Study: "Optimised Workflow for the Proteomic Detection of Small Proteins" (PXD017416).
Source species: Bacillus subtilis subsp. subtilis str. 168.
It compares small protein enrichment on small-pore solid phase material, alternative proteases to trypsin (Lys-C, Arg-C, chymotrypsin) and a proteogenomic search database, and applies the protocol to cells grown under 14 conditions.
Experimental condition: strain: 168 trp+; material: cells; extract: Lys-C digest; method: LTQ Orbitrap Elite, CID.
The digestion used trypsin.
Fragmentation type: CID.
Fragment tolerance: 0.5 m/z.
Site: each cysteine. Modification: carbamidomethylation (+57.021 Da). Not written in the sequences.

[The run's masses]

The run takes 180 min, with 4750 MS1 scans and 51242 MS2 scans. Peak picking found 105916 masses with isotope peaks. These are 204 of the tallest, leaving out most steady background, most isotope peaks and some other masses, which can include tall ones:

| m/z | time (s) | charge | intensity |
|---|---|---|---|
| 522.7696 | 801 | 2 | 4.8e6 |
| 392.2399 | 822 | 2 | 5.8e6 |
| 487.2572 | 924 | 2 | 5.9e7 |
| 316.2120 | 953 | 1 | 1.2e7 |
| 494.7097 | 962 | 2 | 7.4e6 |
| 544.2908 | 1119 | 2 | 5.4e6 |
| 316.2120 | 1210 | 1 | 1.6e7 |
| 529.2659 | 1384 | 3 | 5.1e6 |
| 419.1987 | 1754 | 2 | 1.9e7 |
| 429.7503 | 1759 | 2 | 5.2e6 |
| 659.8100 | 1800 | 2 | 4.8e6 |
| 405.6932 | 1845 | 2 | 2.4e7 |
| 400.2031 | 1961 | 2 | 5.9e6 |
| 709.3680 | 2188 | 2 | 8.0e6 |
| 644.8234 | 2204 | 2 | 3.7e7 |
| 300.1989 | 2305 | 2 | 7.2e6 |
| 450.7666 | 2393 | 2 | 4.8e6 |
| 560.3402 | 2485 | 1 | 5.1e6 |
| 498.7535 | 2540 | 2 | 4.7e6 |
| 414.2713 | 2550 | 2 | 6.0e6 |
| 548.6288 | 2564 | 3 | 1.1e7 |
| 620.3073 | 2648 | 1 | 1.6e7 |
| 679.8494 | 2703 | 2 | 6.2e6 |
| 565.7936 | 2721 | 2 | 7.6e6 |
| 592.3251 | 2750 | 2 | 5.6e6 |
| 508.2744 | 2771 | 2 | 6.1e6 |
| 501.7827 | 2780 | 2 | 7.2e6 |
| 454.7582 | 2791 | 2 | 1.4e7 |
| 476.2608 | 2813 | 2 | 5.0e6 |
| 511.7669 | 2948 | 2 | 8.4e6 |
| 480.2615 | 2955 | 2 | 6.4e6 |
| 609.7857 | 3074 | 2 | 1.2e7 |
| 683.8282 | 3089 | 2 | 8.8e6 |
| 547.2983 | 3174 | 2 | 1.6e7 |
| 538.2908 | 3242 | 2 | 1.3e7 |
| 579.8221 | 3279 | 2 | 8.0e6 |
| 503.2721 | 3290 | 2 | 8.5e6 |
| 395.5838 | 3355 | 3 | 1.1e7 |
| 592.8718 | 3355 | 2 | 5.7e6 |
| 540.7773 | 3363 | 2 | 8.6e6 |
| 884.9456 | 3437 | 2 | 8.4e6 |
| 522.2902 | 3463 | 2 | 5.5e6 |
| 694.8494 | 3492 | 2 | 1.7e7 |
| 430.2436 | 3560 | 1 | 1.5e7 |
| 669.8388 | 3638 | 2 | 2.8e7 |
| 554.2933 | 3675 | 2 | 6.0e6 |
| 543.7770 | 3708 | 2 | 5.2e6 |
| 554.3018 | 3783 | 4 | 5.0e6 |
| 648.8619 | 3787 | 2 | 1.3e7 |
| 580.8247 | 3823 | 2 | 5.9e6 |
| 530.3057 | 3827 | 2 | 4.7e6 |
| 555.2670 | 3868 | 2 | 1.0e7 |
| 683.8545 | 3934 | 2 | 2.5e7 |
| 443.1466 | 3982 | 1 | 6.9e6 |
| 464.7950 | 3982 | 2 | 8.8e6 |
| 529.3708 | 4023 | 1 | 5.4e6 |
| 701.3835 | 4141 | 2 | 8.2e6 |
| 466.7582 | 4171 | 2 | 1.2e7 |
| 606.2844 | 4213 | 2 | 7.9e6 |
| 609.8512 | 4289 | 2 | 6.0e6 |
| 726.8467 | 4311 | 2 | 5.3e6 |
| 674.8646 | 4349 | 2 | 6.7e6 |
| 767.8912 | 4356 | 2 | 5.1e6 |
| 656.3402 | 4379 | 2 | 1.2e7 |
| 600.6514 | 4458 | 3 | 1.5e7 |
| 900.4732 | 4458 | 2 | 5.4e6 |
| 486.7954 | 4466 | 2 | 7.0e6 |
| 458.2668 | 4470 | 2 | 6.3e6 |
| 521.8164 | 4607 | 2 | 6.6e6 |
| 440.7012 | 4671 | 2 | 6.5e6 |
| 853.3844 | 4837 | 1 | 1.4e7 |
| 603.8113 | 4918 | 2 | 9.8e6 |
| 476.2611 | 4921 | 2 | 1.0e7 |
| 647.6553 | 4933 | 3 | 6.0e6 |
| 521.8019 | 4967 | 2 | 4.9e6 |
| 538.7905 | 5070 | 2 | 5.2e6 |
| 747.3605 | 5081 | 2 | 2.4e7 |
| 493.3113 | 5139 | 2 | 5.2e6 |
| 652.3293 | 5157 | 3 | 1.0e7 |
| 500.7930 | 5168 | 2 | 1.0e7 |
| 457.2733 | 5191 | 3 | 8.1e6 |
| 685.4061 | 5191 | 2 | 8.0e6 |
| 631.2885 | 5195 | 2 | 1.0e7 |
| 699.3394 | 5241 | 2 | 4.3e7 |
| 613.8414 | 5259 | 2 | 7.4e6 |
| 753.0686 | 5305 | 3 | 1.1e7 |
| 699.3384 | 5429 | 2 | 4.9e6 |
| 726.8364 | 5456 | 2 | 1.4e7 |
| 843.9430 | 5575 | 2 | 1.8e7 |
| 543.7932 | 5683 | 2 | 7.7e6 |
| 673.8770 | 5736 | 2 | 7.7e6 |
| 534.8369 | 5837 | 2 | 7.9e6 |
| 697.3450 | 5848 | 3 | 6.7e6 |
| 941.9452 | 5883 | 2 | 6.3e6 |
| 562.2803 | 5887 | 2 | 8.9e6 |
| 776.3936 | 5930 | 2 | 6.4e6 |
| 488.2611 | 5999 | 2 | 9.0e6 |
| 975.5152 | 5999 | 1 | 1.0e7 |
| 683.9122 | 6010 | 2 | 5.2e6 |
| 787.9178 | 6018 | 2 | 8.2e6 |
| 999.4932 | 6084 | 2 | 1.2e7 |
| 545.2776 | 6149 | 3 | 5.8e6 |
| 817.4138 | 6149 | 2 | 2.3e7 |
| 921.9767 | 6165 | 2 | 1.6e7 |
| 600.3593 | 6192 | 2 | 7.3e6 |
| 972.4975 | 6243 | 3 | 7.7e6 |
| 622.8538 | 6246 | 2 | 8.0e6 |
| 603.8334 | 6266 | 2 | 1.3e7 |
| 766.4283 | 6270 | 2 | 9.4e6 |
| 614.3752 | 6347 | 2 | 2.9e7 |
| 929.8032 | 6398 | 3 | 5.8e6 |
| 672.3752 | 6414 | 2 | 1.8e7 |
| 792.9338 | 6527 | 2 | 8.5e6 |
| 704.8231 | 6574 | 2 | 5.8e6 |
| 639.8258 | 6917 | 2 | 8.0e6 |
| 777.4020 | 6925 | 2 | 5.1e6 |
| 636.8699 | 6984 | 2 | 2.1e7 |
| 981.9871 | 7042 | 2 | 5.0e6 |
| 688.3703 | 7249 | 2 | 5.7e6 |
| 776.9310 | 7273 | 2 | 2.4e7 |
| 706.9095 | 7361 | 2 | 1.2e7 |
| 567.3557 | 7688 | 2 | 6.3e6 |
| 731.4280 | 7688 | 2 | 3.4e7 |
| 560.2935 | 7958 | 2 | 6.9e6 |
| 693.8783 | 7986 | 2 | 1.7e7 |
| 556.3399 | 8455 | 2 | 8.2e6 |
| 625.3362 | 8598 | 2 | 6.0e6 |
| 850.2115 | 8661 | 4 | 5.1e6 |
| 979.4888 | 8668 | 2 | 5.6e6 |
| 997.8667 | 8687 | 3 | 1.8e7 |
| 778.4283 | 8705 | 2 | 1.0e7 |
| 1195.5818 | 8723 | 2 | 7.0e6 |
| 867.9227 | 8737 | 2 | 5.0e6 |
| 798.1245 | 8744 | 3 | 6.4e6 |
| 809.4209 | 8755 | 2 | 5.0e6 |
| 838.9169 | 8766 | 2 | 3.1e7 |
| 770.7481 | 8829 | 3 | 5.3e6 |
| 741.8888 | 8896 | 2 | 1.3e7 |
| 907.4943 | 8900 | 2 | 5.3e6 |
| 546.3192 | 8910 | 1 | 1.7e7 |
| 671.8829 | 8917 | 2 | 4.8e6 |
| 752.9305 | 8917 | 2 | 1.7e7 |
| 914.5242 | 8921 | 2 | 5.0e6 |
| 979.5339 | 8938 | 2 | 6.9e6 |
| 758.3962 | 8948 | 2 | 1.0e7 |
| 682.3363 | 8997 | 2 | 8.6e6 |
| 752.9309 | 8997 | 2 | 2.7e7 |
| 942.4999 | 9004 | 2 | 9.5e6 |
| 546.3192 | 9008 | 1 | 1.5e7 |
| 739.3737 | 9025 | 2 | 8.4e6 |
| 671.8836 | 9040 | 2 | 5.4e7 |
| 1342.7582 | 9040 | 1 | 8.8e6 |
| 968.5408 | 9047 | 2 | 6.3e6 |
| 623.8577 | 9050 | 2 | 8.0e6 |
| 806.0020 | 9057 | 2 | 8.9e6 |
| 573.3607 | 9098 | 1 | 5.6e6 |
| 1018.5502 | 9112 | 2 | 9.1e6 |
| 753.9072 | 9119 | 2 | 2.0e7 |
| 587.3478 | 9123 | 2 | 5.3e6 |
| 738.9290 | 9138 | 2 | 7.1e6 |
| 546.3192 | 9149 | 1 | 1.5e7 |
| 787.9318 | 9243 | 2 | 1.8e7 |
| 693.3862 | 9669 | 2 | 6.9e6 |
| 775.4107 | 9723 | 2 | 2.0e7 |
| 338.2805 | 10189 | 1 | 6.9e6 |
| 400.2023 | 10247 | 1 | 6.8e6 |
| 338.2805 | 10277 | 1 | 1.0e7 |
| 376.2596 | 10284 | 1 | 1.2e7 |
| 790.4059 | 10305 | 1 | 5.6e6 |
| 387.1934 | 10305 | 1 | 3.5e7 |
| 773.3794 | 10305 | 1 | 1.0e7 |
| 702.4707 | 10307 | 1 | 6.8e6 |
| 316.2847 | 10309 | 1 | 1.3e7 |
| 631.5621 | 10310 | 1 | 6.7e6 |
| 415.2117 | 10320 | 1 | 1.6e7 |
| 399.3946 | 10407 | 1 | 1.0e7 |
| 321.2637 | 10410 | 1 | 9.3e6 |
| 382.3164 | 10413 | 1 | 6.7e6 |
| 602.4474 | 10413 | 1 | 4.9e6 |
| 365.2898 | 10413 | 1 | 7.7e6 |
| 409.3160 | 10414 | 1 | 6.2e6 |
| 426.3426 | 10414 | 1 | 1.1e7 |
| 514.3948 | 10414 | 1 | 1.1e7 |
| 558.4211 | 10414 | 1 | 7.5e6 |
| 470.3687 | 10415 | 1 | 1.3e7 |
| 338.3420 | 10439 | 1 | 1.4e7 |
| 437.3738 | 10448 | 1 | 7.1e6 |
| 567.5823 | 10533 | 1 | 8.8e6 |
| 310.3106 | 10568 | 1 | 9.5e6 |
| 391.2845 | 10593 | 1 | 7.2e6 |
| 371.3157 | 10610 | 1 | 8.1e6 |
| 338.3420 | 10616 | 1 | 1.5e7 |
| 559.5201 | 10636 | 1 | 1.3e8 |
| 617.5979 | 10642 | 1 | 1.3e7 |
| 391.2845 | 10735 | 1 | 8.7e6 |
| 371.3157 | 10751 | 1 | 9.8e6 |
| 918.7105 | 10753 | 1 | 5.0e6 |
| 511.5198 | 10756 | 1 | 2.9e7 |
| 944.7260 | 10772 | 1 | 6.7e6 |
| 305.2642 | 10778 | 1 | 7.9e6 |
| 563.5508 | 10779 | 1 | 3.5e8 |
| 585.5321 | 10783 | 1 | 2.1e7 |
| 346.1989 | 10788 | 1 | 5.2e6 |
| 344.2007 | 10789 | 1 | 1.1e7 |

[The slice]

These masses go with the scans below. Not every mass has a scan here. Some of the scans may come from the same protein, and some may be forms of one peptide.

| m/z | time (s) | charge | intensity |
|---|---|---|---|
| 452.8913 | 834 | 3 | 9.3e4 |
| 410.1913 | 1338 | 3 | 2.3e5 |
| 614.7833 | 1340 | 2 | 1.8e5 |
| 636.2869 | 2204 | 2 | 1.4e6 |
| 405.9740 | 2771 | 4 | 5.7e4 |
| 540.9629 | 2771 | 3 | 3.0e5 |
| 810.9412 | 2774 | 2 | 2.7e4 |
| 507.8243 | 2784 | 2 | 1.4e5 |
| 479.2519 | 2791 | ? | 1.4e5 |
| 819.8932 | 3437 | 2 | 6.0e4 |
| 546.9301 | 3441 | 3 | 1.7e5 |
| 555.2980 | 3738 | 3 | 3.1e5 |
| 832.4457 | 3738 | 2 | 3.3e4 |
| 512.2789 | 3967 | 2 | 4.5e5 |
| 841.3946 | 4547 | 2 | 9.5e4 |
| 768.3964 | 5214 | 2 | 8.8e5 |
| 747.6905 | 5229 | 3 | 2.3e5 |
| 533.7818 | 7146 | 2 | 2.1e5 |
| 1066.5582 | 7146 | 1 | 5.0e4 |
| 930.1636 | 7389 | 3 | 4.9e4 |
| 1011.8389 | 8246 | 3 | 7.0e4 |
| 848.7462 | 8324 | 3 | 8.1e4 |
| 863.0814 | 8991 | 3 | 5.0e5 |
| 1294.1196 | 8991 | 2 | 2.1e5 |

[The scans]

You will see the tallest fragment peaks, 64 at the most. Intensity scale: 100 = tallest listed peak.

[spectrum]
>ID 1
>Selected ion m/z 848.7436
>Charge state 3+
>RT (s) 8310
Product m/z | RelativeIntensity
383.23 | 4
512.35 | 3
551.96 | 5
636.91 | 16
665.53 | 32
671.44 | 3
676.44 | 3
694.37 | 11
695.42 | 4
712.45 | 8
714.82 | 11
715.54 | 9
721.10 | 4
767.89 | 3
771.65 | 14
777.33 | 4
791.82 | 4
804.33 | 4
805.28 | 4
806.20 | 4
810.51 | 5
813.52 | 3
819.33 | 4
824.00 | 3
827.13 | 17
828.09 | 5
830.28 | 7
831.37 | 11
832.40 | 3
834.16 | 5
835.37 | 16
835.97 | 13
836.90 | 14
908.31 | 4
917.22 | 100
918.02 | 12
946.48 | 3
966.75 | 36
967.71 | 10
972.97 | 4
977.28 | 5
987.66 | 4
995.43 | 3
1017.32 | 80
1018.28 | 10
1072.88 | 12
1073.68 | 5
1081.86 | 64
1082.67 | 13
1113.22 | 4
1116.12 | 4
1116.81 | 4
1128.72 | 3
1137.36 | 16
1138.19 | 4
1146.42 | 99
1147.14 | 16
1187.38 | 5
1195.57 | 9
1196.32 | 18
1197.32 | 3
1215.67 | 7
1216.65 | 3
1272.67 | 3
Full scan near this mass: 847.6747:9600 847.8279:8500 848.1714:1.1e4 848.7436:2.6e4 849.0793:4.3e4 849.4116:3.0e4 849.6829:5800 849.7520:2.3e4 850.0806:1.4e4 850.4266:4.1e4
Candidates, best first:
1. GPVEETVYQLVGGLRSGMGYCGSK [0.99]
Marked peaks: 383.23 (b(4)); 512.35 (b(5)); 636.91 (y(12)++ or b(12)++); 665.53 (y(13)++ or b(13)++); 671.44 (y(6)); 694.37 (b(7)-H2O); 695.42 (b(7)-H2O isotope); 712.45 (b(7)); 714.82 (y(14)++); 771.65 (y(15)++); 835.37 (y(16)++); 917.22 (y(17)++); 946.48 (y(9)); 966.75 (y(18)++); 1017.32 (y(19)++); 1081.86 (y(20)++); 1146.42 (y(21)++); 1147.14 (b(22)-H2O++); 1195.57 (y(22)++)

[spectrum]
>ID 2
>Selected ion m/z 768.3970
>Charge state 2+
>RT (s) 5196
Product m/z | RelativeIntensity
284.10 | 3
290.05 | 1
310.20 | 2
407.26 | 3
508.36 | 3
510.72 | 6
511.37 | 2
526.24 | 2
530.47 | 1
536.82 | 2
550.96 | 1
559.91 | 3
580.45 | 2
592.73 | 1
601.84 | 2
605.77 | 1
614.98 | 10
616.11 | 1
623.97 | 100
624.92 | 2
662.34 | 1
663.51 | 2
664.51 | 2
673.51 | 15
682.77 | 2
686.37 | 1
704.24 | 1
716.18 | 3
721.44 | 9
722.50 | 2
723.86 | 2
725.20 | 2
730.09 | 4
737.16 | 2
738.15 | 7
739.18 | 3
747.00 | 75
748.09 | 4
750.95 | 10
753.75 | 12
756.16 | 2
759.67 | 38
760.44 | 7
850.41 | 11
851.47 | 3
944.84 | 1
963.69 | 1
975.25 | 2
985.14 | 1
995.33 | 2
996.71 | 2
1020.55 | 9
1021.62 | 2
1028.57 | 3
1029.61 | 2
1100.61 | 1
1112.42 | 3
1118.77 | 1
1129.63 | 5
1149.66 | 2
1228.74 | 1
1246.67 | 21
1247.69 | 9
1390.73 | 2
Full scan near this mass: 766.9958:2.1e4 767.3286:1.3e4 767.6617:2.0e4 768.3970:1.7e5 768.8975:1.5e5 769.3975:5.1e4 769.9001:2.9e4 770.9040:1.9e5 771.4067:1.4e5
Candidates, best first:
1. [Carbamyl]-FVPEGIEGRTPYK [0.90]
Marked peaks: 310.20 (y(2)); 407.26 (y(3)); 508.36 (y(4)); 510.72 (y(9)++); 614.98 (y(11)-H2O++); 623.97 (y(11)++); 673.51 (y(12)++); 686.37 (b(6)); 721.44 (y(6)); 722.50 (y(6) isotope); 759.67 (precursor-H2O++); 850.41 (y(7)); 851.47 (y(7) isotope); 1020.55 (y(9)); 1021.62 (y(9) isotope); 1028.57 (b(9)); 1029.61 (b(9) isotope); 1129.63 (b(10)); 1149.66 (y(10)); 1246.67 (y(11)); 1247.69 (y(11) isotope)

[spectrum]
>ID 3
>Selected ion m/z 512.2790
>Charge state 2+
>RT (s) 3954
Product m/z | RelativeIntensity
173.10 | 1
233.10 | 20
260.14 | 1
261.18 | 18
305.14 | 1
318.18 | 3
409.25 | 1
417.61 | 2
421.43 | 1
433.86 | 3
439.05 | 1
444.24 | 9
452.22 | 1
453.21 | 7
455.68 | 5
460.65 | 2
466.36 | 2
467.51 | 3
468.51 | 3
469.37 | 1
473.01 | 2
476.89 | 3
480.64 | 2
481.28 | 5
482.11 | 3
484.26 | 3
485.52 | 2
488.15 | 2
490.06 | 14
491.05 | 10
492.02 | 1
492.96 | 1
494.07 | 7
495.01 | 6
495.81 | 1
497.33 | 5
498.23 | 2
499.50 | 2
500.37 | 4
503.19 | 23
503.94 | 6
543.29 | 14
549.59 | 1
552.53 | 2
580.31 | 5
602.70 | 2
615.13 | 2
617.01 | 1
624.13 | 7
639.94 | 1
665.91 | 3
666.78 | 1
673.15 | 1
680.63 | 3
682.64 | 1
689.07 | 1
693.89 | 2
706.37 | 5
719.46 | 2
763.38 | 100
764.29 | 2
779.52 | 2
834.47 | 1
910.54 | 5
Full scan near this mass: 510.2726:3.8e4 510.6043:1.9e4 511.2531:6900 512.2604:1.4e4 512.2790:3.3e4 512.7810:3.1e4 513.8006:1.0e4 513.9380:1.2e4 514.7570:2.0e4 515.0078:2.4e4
Candidates, best first:
1. LFGYVPAEK [0.99]
Marked peaks: 233.10 (a(2)); 261.18 (b(2)); 318.18 (b(3)); 444.24 (y(4)); 453.21 (a(4)); 481.28 (b(4)); 503.19 (precursor-H2O++); 543.29 (y(5)); 580.31 (b(5)); 706.37 (y(6)); 763.38 (y(7)); 764.29 (y(7) isotope); 910.54 (y(8))

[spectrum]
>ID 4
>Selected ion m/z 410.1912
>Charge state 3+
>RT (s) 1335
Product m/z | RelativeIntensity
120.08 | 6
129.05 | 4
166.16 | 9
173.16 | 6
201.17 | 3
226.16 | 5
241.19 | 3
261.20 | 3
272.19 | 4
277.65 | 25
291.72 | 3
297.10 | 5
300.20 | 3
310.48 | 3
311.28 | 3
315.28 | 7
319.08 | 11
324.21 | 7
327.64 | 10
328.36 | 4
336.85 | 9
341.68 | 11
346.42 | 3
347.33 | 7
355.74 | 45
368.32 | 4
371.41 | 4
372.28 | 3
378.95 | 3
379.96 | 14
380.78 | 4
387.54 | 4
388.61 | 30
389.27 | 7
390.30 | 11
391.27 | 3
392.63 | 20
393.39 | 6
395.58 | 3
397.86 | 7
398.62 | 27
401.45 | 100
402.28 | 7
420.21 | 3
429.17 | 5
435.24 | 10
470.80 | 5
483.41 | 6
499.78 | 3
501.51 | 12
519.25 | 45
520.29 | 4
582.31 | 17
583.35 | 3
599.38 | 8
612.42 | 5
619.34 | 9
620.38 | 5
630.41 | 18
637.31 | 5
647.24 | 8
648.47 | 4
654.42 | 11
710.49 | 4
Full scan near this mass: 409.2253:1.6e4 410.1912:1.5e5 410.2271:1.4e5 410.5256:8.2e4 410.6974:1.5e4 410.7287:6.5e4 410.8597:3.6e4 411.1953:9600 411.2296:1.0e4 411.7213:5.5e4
Candidates, best first:
1. DRYFQEENK [0.99]
Marked peaks: 120.08 (imm. F); 261.20 (y(2)); 272.19 (b(2)); 324.21 (y(5)++); 355.74 (b(5)++); 390.30 (y(3)); 391.27 (y(3) isotope); 397.86 (y(6)++); 420.21 (b(6)++); 435.24 (b(3)); 519.25 (y(4)); 520.29 (y(4) isotope); 582.31 (b(4)); 583.35 (b(4) isotope); 647.24 (y(5))

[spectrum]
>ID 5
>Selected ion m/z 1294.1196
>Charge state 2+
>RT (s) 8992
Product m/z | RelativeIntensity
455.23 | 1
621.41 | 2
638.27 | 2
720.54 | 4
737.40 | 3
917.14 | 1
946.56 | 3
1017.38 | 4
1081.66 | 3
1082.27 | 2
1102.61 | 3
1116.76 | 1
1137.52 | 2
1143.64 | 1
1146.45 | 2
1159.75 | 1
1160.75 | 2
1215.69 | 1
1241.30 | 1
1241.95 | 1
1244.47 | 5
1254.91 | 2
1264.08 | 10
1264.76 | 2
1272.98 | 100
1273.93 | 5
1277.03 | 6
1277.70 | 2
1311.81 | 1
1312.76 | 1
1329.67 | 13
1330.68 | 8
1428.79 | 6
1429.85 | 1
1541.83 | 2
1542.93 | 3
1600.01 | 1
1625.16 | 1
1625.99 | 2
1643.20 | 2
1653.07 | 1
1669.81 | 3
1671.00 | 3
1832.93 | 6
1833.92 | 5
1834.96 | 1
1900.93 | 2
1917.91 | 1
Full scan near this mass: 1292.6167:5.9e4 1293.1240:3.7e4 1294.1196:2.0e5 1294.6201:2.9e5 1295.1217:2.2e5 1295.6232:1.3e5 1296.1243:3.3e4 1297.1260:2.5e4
Compared with scan 1, this peptide measures about 43.02 Da heavier. Recurring here: that scan's y(9), y(19)++ and y(20)++.
Candidates, best first:
1. [Carbamyl]-GPVEETVYQLVGGLRSGMGYCGSK [0.85]
2. something else [0.15]
Marked peaks: 737.40 (b(7)-H2O); 946.56 (y(9)); 1017.38 (y(19)++); 1081.66 (y(20)++); 1102.61 (y(10)); 1215.69 (y(11)); 1244.47 (y(23)++); 1272.98 (y(12)); 1273.93 (y(12) isotope); 1329.67 (y(13)); 1330.68 (y(13) isotope); 1428.79 (y(14)); 1429.85 (y(14) isotope); 1669.81 (y(16)); 1671.00 (y(16) isotope); 1832.93 (y(17)); 1833.92 (y(17) isotope)

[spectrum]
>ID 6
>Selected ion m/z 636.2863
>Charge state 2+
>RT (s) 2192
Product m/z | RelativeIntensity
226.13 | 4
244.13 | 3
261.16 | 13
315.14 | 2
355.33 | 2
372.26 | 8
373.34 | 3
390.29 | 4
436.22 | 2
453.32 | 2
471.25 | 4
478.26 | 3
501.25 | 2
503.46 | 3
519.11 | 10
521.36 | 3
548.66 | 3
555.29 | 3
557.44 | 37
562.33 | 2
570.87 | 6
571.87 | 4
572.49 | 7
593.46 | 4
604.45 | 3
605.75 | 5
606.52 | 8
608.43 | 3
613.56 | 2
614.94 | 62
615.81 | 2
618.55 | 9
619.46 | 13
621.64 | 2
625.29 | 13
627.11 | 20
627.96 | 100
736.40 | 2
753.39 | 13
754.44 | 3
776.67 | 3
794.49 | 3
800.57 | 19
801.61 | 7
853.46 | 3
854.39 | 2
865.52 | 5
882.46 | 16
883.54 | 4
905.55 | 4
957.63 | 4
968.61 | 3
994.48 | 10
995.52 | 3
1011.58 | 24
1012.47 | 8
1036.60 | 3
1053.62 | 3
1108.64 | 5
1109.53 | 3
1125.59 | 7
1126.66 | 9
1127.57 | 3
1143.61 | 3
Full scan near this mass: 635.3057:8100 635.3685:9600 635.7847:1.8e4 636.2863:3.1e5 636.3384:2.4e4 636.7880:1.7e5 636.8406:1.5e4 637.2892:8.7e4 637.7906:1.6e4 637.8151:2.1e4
Compared with scan 4, this peptide measures about 43.01 Da heavier. The peaks in common include that scan's y(2), y(3) and y(4). Moved by the same mass: scan 4's b(2) to 315.14, b(3) to 478.26, b(4) to 625.29.
Candidates, best first:
1. [Carbamyl]-DRYFQEENK [0.85]
2. something else [0.15]
Marked peaks: 244.13 (y(2)-NH3); 261.16 (y(2)); 315.14 (b(2)); 372.26 (y(3)-H2O); 390.29 (y(3)); 478.26 (b(3)); 501.25 (y(4)-H2O); 519.11 (y(4)); 557.44 (y(8)++); 608.43 (b(4)-NH3); 625.29 (b(4)); 627.11 (precursor-H2O++); 736.40 (b(5)-NH3); 753.39 (b(5)); 754.44 (b(5) isotope); 794.49 (y(6)); 865.52 (b(6)-NH3); 882.46 (b(6)); 883.54 (b(6) isotope); 957.63 (y(7)); 994.48 (b(7)-NH3); 995.52 (b(7)-NH3 isotope); 1011.58 (b(7)); 1012.47 (b(7) isotope); 1125.59 (b(8))

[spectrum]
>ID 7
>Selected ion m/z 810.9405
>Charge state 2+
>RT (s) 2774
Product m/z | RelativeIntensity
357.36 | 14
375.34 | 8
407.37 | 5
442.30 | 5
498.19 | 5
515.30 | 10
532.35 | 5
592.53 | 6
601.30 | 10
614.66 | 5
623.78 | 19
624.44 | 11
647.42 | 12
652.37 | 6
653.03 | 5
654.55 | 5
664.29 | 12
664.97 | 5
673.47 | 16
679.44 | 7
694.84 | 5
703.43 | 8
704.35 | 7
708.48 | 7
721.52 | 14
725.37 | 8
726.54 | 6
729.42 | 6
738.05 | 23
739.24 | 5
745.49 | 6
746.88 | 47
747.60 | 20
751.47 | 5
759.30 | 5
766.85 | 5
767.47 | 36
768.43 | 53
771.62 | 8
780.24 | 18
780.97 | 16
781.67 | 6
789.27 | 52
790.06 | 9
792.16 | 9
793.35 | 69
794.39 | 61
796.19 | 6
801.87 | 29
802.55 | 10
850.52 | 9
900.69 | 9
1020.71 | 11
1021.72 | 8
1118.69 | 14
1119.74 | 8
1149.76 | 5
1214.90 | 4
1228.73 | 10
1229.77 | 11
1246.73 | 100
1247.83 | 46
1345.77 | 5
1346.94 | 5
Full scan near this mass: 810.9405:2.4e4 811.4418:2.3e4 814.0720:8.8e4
Against scan 2, this peptide measures about 85.09 Da heavier. Shared peaks include that scan's y(3), y(6), y(7), y(9), y(10), y(11), y(11)++ and y(12)++. Shifted by that mass: that scan's b(6) to 771.62 (b(7) here), b(10) to 1214.90 (b(11) here).
Candidates, best first:
1. KFVPEGIEGRTPYK [0.99]
Marked peaks: 357.36 (b(3)-H2O); 375.34 (b(3)); 407.37 (y(3)); 601.30 (b(5)); 623.78 (y(11)++); 647.42 (y(5)-NH3); 664.29 (y(5)); 673.47 (y(12)++); 703.43 (y(6)-H2O); 721.52 (y(6)); 738.05 (b(13)++ or y(13)-H2O++); 746.88 (y(13)++); 771.62 (b(7)); 801.87 (precursor-H2O++); 850.52 (y(7)); 900.69 (b(8)); 1020.71 (y(9)); 1021.72 (y(9) isotope); 1149.76 (y(10)); 1214.90 (b(11)); 1228.73 (y(11)-H2O); 1229.77 (y(11)-NH3); 1246.73 (y(11)); 1247.83 (y(11) isotope); 1345.77 (y(12)); 1346.94 (y(12) isotope)

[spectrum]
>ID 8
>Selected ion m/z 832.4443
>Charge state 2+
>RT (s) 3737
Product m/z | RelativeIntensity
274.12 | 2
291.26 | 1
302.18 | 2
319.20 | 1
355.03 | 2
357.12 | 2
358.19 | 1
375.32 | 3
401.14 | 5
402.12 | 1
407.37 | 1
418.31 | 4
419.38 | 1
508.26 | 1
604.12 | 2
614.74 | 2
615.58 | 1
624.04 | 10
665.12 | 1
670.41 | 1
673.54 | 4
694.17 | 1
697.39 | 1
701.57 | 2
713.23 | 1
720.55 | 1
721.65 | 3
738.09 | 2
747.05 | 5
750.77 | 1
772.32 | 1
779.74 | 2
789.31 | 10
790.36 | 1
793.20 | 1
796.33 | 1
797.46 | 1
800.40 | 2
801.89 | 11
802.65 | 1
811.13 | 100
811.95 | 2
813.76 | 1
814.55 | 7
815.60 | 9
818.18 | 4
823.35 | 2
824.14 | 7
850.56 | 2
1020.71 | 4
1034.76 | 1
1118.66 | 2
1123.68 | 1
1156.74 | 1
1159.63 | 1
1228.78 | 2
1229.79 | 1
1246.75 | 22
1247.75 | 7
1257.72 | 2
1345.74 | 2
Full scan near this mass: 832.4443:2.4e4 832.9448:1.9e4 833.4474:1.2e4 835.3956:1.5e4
Against scan 7, the neutral mass is about 43.01 Da heavier. Shared peaks include scan 7's y(6), y(7), y(9), y(11), y(11)++, y(12) and y(13)++. Moved by the same mass: that scan's b(3) to 418.31, b(7) to 814.55, b(11) to 1257.72.
Candidates, best first:
1. [Carbamyl]-KFVPEGIEGRTPYK [0.85]
2. something else [0.15]
Marked peaks: 302.18 (b(2)-NH3); 418.31 (b(3)); 419.38 (b(3) isotope); 624.04 (y(11)++); 721.65 (y(6)); 747.05 (y(13)++); 814.55 (b(7)); 850.56 (y(7)); 1020.71 (y(9)); 1228.78 (y(11)-H2O); 1229.79 (y(11)-H2O isotope); 1246.75 (y(11)); 1247.75 (y(11) isotope); 1257.72 (b(11)); 1345.74 (y(12))

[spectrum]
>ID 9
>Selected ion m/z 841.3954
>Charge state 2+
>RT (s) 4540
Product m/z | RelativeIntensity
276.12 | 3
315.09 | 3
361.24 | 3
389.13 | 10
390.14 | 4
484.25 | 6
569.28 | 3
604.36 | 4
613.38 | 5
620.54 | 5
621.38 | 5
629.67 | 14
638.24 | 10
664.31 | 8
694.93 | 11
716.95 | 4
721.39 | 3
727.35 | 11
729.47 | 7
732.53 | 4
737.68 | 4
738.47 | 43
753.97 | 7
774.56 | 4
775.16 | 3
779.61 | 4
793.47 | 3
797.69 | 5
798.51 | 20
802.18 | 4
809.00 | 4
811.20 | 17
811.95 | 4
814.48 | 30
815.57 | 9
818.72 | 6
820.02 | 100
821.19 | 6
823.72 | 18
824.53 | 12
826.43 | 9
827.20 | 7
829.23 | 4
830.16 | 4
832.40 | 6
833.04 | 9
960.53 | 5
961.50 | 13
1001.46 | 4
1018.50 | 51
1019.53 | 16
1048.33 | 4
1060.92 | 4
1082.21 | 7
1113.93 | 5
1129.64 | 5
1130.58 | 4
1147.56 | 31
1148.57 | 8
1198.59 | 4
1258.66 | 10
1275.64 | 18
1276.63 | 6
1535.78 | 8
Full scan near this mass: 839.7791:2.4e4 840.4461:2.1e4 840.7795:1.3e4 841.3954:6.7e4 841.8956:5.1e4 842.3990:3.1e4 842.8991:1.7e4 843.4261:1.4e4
Candidates, best first:
1. [Carbamyl]-YSIQEGFSNESHLK [0.85]
2. something else [0.15]
Marked peaks: 276.12 (b(2)-H2O); 389.13 (b(3)-H2O); 484.25 (y(4)); 613.38 (y(5)); 638.24 (y(11)++); 664.31 (b(5)); 694.93 (y(12)++); 721.39 (b(6)); 727.35 (y(6)); 738.47 (y(13)++); 814.48 (y(7)); 815.57 (y(7) isotope); 832.40 (precursor-H2O++); 961.50 (y(8)); 1001.46 (y(9)-NH3); 1018.50 (y(9)); 1019.53 (y(9) isotope); 1129.64 (y(10)-H2O); 1147.56 (y(10)); 1148.57 (y(10) isotope); 1198.59 (b(10)); 1258.66 (y(11)-NH3); 1275.64 (y(11)); 1276.63 (y(11) isotope); 1535.78 (b(13))

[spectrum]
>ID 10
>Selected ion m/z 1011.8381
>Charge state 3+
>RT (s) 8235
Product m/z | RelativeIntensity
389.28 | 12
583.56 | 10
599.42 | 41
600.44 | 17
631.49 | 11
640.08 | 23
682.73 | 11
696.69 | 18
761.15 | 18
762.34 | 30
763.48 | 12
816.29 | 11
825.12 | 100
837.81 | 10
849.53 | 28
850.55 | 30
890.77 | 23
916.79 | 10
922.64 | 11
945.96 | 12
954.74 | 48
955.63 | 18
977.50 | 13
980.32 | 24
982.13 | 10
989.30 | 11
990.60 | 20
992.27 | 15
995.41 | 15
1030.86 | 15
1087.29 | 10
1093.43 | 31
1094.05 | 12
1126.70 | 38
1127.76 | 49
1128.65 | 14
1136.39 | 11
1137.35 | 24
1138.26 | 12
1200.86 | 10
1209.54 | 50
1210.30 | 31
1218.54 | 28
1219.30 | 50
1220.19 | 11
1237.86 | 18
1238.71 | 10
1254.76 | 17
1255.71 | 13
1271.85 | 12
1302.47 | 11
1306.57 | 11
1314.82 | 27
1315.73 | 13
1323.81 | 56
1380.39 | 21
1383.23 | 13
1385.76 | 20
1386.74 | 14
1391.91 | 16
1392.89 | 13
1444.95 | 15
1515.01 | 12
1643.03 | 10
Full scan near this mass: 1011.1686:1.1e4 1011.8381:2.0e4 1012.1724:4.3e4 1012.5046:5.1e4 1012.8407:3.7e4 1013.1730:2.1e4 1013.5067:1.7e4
Candidates, best first: unassigned

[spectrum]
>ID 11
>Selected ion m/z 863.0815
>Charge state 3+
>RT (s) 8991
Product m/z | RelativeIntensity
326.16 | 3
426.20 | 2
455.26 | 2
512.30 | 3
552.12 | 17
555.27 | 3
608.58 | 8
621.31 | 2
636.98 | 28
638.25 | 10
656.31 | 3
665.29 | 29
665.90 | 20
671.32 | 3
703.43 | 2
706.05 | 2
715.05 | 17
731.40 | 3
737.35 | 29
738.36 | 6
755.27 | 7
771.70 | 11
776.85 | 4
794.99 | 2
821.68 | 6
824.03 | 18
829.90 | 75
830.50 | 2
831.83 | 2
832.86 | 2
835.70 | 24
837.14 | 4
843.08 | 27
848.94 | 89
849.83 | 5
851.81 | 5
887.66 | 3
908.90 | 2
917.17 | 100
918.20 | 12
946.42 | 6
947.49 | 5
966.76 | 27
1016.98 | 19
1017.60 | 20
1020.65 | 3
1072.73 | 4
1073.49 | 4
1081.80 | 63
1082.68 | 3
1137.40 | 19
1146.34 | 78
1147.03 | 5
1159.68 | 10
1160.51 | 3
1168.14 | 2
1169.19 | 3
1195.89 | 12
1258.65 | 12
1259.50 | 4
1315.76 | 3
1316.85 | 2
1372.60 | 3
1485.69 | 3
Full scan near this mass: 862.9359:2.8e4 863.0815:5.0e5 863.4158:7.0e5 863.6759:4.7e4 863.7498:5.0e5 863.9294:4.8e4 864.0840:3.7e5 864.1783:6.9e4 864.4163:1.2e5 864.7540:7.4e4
Same neutral mass as scan 5, at another charge and at about the same time. Shared peaks include scan 5's y(9), y(19)++ and y(20)++.
Candidates, best first:
1. [Carbamyl]-GPVEETVYQLVGGLRSGMGYCGSK [0.85]
2. something else [0.15]
Marked peaks: 426.20 (b(4)); 552.12 (y(10)++); 555.27 (b(5)); 608.58 (y(11)++); 636.98 (y(12)++); 638.25 (b(6)-H2O); 656.31 (b(6)); 665.29 (y(13)++); 671.32 (y(6)); 715.05 (y(14)++); 737.35 (b(7)-H2O); 738.36 (b(7)-H2O isotope); 755.27 (b(7)); 771.70 (y(15)++); 821.68 (b(15)++); 829.90 (y(23)+++); 835.70 (y(16)++); 917.17 (y(17)++); 946.42 (y(9)); 966.76 (y(18)++); 1016.98 (y(19)++); 1081.80 (y(20)++); 1137.40 (y(21)-H2O++ or y(21)-NH3++); 1146.34 (y(21)++); 1159.68 (b(10)); 1160.51 (b(10) isotope); 1195.89 (y(22)++); 1258.65 (b(11)); 1259.50 (b(11) isotope); 1315.76 (b(12)); 1316.85 (b(12) isotope); 1372.60 (b(13)); 1485.69 (b(14))

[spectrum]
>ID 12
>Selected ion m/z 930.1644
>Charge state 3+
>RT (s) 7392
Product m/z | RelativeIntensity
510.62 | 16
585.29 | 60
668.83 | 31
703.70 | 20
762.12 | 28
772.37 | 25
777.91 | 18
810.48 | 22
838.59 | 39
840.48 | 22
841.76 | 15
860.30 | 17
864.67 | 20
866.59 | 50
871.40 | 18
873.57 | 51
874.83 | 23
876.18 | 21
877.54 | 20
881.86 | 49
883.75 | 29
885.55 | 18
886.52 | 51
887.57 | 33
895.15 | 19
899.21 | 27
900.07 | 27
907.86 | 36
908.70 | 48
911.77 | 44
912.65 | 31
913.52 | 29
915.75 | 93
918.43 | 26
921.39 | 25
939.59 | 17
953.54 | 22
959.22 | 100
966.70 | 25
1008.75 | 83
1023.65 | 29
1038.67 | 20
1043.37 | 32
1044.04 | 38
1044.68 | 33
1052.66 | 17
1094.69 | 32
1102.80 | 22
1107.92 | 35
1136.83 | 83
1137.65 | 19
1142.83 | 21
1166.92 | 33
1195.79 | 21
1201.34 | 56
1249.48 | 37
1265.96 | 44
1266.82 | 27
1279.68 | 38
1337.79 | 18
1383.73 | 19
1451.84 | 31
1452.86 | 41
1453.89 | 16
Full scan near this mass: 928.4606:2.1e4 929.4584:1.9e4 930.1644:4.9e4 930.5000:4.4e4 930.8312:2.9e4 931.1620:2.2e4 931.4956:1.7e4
Candidates, best first:
1. [Carbamyl]-THTKGIAYQPDQPLTAGPFTITFLK [0.25]
2. THTK[Carbamyl]GIAYQPDQPLTAGPFTITFLK [0.15]
3. something else [0.60]
The peaks do not settle the modification site.
Marked peaks under the best match: 703.70 (y(13)++); 864.67 (y(16)-H2O++); 873.57 (y(16)++); 883.75 (b(16)++); 966.70 (y(8)); 1023.65 (y(9)); 1094.69 (y(10)); 1195.79 (y(11)); 1383.73 (b(12))

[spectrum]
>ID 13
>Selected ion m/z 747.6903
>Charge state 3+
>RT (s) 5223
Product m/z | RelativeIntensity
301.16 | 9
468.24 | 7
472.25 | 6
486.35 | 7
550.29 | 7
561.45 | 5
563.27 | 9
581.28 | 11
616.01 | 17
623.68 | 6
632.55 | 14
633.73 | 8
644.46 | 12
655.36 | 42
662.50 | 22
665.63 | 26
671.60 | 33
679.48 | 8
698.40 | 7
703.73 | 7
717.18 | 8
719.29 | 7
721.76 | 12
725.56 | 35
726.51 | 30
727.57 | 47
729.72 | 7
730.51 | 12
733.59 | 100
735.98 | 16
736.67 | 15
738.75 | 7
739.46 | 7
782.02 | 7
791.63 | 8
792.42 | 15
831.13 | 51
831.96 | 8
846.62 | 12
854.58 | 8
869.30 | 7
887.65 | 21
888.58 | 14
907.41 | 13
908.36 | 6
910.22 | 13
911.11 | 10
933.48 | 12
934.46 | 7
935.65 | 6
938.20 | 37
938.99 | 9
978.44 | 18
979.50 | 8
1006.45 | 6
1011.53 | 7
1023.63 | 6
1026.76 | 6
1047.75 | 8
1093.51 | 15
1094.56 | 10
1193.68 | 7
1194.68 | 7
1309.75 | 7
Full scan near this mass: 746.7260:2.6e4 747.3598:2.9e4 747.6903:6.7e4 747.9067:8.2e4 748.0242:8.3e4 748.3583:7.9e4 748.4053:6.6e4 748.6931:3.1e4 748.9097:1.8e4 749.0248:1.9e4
Candidates, best first:
1. [Carbamyl]-GEHTLPIYGHDADIEQFQK [0.75]
2. something else [0.25]
Marked peaks: 468.24 (b(4)); 550.29 (y(4)); 563.27 (b(5)-H2O); 581.28 (b(5)); 616.01 (y(10)++); 632.55 (b(11)++); 644.46 (y(11)++); 671.60 (y(17)+++); 679.48 (y(5)); 725.56 (b(13)++); 782.02 (b(14)++); 792.42 (y(6)); 831.13 (y(14)++); 846.62 (b(15)++); 887.65 (y(15)++); 907.41 (y(7)); 908.36 (y(7) isotope); 910.22 (b(16)++); 938.20 (y(16)++); 978.44 (y(8)); 979.50 (y(8) isotope); 1006.45 (y(17)++); 1011.53 (b(9)); 1093.51 (y(9)); 1094.56 (y(9) isotope)

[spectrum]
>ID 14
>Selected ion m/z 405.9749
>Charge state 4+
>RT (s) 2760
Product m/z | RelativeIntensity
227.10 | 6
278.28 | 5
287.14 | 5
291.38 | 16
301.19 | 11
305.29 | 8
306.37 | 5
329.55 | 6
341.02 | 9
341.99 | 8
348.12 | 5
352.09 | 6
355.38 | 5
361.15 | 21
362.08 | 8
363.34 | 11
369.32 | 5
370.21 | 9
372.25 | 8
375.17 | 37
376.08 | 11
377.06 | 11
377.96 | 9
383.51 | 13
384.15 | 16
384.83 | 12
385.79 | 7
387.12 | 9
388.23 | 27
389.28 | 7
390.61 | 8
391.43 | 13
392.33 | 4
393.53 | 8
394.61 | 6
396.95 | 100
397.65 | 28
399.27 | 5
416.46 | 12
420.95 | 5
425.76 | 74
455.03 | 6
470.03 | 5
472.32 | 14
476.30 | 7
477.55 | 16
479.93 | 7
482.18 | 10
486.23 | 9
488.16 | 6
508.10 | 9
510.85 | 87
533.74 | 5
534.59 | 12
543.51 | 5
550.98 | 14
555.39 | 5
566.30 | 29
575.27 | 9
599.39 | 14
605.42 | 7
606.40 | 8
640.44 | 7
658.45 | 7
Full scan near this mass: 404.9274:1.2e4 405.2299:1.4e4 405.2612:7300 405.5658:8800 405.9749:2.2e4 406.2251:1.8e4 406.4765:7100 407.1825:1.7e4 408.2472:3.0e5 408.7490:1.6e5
Candidates, best first:
1. KFVPEGIEGRTPYK [0.98]
Marked peaks: 301.19 (b(5)++); 375.17 (b(3)); 376.08 (b(3) isotope); 425.76 (y(7)++); 472.32 (b(4)); 482.18 (y(8)++); 508.10 (y(4)); 510.85 (y(9)++); 575.27 (y(10)++); 658.45 (b(6))

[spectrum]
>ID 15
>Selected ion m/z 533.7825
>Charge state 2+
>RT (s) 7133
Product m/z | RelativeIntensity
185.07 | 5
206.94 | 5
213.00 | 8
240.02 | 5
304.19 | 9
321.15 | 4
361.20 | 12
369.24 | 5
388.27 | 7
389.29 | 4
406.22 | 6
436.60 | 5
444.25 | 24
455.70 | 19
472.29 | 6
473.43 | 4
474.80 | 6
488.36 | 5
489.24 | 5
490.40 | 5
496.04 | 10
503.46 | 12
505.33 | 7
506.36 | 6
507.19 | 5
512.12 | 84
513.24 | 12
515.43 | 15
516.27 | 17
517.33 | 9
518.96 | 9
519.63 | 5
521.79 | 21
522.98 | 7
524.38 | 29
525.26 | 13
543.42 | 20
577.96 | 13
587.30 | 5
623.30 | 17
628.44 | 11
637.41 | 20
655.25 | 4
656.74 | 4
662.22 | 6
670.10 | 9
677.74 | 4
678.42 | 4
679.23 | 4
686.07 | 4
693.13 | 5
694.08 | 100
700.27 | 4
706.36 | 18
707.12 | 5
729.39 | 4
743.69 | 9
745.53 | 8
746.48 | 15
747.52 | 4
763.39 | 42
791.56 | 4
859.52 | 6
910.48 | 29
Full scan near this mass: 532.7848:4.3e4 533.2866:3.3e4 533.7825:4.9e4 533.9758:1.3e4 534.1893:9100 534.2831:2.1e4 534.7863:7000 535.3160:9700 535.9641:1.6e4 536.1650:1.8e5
Relative to scan 3, the neutral mass is about 43.01 Da heavier. Recurring here: scan 3's y(4), y(5), y(6), y(7) and y(8). Moved by the same mass: that scan's b(2) to 304.19, b(3) to 361.20, b(4) to 524.38, b(5) to 623.30.
Candidates, best first:
1. [Carbamyl]-LFGYVPAEK [0.85]
2. something else [0.15]
Marked peaks: 304.19 (b(2)); 361.20 (b(3)); 444.25 (y(4)); 455.70 (y(8)++); 524.38 (b(4)); 525.26 (b(4) isotope); 543.42 (y(5)); 623.30 (b(5)); 706.36 (y(6)); 746.48 (y(7)-NH3); 747.52 (y(7)-NH3 isotope); 763.39 (y(7)); 791.56 (b(7)); 910.48 (y(8))

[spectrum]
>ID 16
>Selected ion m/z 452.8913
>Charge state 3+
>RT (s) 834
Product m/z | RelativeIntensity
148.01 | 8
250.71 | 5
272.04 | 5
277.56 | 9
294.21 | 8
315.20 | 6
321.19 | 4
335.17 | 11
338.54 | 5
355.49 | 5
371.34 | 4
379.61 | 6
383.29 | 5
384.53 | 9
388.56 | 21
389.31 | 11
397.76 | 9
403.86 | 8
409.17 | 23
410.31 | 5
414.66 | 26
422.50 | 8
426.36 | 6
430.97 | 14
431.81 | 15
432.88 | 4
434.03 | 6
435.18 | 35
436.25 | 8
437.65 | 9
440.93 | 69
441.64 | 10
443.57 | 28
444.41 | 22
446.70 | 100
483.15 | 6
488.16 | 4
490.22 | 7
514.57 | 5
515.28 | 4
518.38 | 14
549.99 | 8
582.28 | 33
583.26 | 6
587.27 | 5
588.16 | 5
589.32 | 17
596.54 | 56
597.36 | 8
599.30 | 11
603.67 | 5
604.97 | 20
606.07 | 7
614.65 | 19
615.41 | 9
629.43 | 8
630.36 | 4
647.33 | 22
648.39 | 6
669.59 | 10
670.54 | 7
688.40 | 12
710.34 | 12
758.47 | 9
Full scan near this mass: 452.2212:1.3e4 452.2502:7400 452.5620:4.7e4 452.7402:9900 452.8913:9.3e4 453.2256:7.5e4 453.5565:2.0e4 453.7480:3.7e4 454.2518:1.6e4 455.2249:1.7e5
Relative to scan 4, this peptide measures about 128.10 Da heavier. The peaks in common include that scan's b(3) and b(4). Moved by the same mass, divided by the ion's charge: scan 4's y(3) to 518.38 (y(4) here), y(4) to 647.33 (y(5) here), y(5)++ to 388.56 (y(6)++ here).
Candidates, best first:
1. DRYFQEENKK [0.99]
Marked peaks: 388.56 (y(6)++); 414.66 (y(9)+++); 435.18 (b(3)); 436.25 (b(3) isotope); 518.38 (y(4)); 582.28 (b(4)); 583.26 (b(4) isotope); 647.33 (y(5)); 648.39 (y(5) isotope); 710.34 (b(5))

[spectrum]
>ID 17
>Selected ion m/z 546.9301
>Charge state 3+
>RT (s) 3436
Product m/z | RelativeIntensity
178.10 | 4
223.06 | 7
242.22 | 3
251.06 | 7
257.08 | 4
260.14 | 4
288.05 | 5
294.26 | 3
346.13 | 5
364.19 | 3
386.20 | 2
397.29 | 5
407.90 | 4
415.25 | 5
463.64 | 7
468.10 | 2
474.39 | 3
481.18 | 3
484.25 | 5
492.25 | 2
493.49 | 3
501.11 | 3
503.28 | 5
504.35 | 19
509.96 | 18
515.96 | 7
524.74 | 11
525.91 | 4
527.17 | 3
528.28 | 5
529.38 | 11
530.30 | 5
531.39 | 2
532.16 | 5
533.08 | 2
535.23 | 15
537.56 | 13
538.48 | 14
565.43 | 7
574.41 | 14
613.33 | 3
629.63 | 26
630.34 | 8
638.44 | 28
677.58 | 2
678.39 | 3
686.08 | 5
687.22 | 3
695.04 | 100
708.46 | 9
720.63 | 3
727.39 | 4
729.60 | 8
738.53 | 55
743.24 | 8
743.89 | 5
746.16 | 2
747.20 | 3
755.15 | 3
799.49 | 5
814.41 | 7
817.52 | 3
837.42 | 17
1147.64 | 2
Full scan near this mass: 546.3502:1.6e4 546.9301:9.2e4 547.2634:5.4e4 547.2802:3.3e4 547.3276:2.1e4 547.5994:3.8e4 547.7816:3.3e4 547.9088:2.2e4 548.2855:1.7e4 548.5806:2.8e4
Relative to scan 9, the neutral mass is about 43.01 Da lighter. Recurring here: scan 9's y(4), y(5), y(6), y(7), y(10), y(11)++, y(12)++ and y(13)++. Shifted by that mass: scan 9's b(6) to 678.39.
Candidates, best first:
1. YSIQEGFSNESHLK [0.99]
Marked peaks: 223.06 (a(2)); 242.22 (y(2)-H2O); 251.06 (b(2)); 260.14 (y(2)); 364.19 (b(3)); 397.29 (y(3)); 407.90 (y(7)++); 484.25 (y(4)); 492.25 (b(4)); 509.96 (y(9)++); 574.41 (y(10)++); 613.33 (y(5)); 629.63 (y(11)-H2O++ or y(11)-NH3++); 638.44 (y(11)++); 678.39 (b(6)); 695.04 (y(12)++); 727.39 (y(6)); 738.53 (y(13)++); 814.41 (y(7)); 1147.64 (y(10))

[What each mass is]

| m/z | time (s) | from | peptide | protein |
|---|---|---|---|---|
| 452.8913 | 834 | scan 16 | DRYFQEENKK | guaB |
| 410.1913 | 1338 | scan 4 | DRYFQEENK | guaB |
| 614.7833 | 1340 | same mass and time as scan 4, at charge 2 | DRYFQEENK | guaB |
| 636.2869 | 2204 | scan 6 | [Carbamyl]-DRYFQEENK | guaB |
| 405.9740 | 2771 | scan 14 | KFVPEGIEGRTPYK | guaB |
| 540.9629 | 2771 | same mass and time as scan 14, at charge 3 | KFVPEGIEGRTPYK | guaB |
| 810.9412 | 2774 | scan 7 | KFVPEGIEGRTPYK | guaB |
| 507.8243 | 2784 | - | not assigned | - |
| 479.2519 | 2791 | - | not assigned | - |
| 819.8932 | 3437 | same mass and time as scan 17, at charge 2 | YSIQEGFSNESHLK | yvdD |
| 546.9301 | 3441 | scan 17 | YSIQEGFSNESHLK | yvdD |
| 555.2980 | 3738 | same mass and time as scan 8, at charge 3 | [Carbamyl]-KFVPEGIEGRTPYK | guaB |
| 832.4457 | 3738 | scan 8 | [Carbamyl]-KFVPEGIEGRTPYK | guaB |
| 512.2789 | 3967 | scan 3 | LFGYVPAEK | yhfI |
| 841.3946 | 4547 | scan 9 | [Carbamyl]-YSIQEGFSNESHLK | yvdD |
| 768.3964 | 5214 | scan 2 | [Carbamyl]-FVPEGIEGRTPYK | guaB |
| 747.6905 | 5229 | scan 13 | [Carbamyl]-GEHTLPIYGHDADIEQFQK (uncertain) | yhfI, if the peptide is right |
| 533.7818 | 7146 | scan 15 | [Carbamyl]-LFGYVPAEK | yhfI |
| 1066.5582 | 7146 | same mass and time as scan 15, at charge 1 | [Carbamyl]-LFGYVPAEK | yhfI |
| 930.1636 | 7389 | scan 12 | [Carbamyl]-THTKGIAYQPDQPLTAGPFTITFLK (only a guess) | yhfI, if the peptide is right |
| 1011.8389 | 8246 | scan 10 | not assigned | - |
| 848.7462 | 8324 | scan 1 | GPVEETVYQLVGGLRSGMGYCGSK | guaB |
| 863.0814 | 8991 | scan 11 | [Carbamyl]-GPVEETVYQLVGGLRSGMGYCGSK | guaB |
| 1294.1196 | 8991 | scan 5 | [Carbamyl]-GPVEETVYQLVGGLRSGMGYCGSK | guaB |

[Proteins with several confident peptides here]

- Scans 1, 2, 4, 5, 6, 7, 8, 11, 14 and 16: 5 peptides of Inosine-5'-monophosphate dehydrogenase (guaB, P21879). These scans cover residues 403-449 of its 488 residues.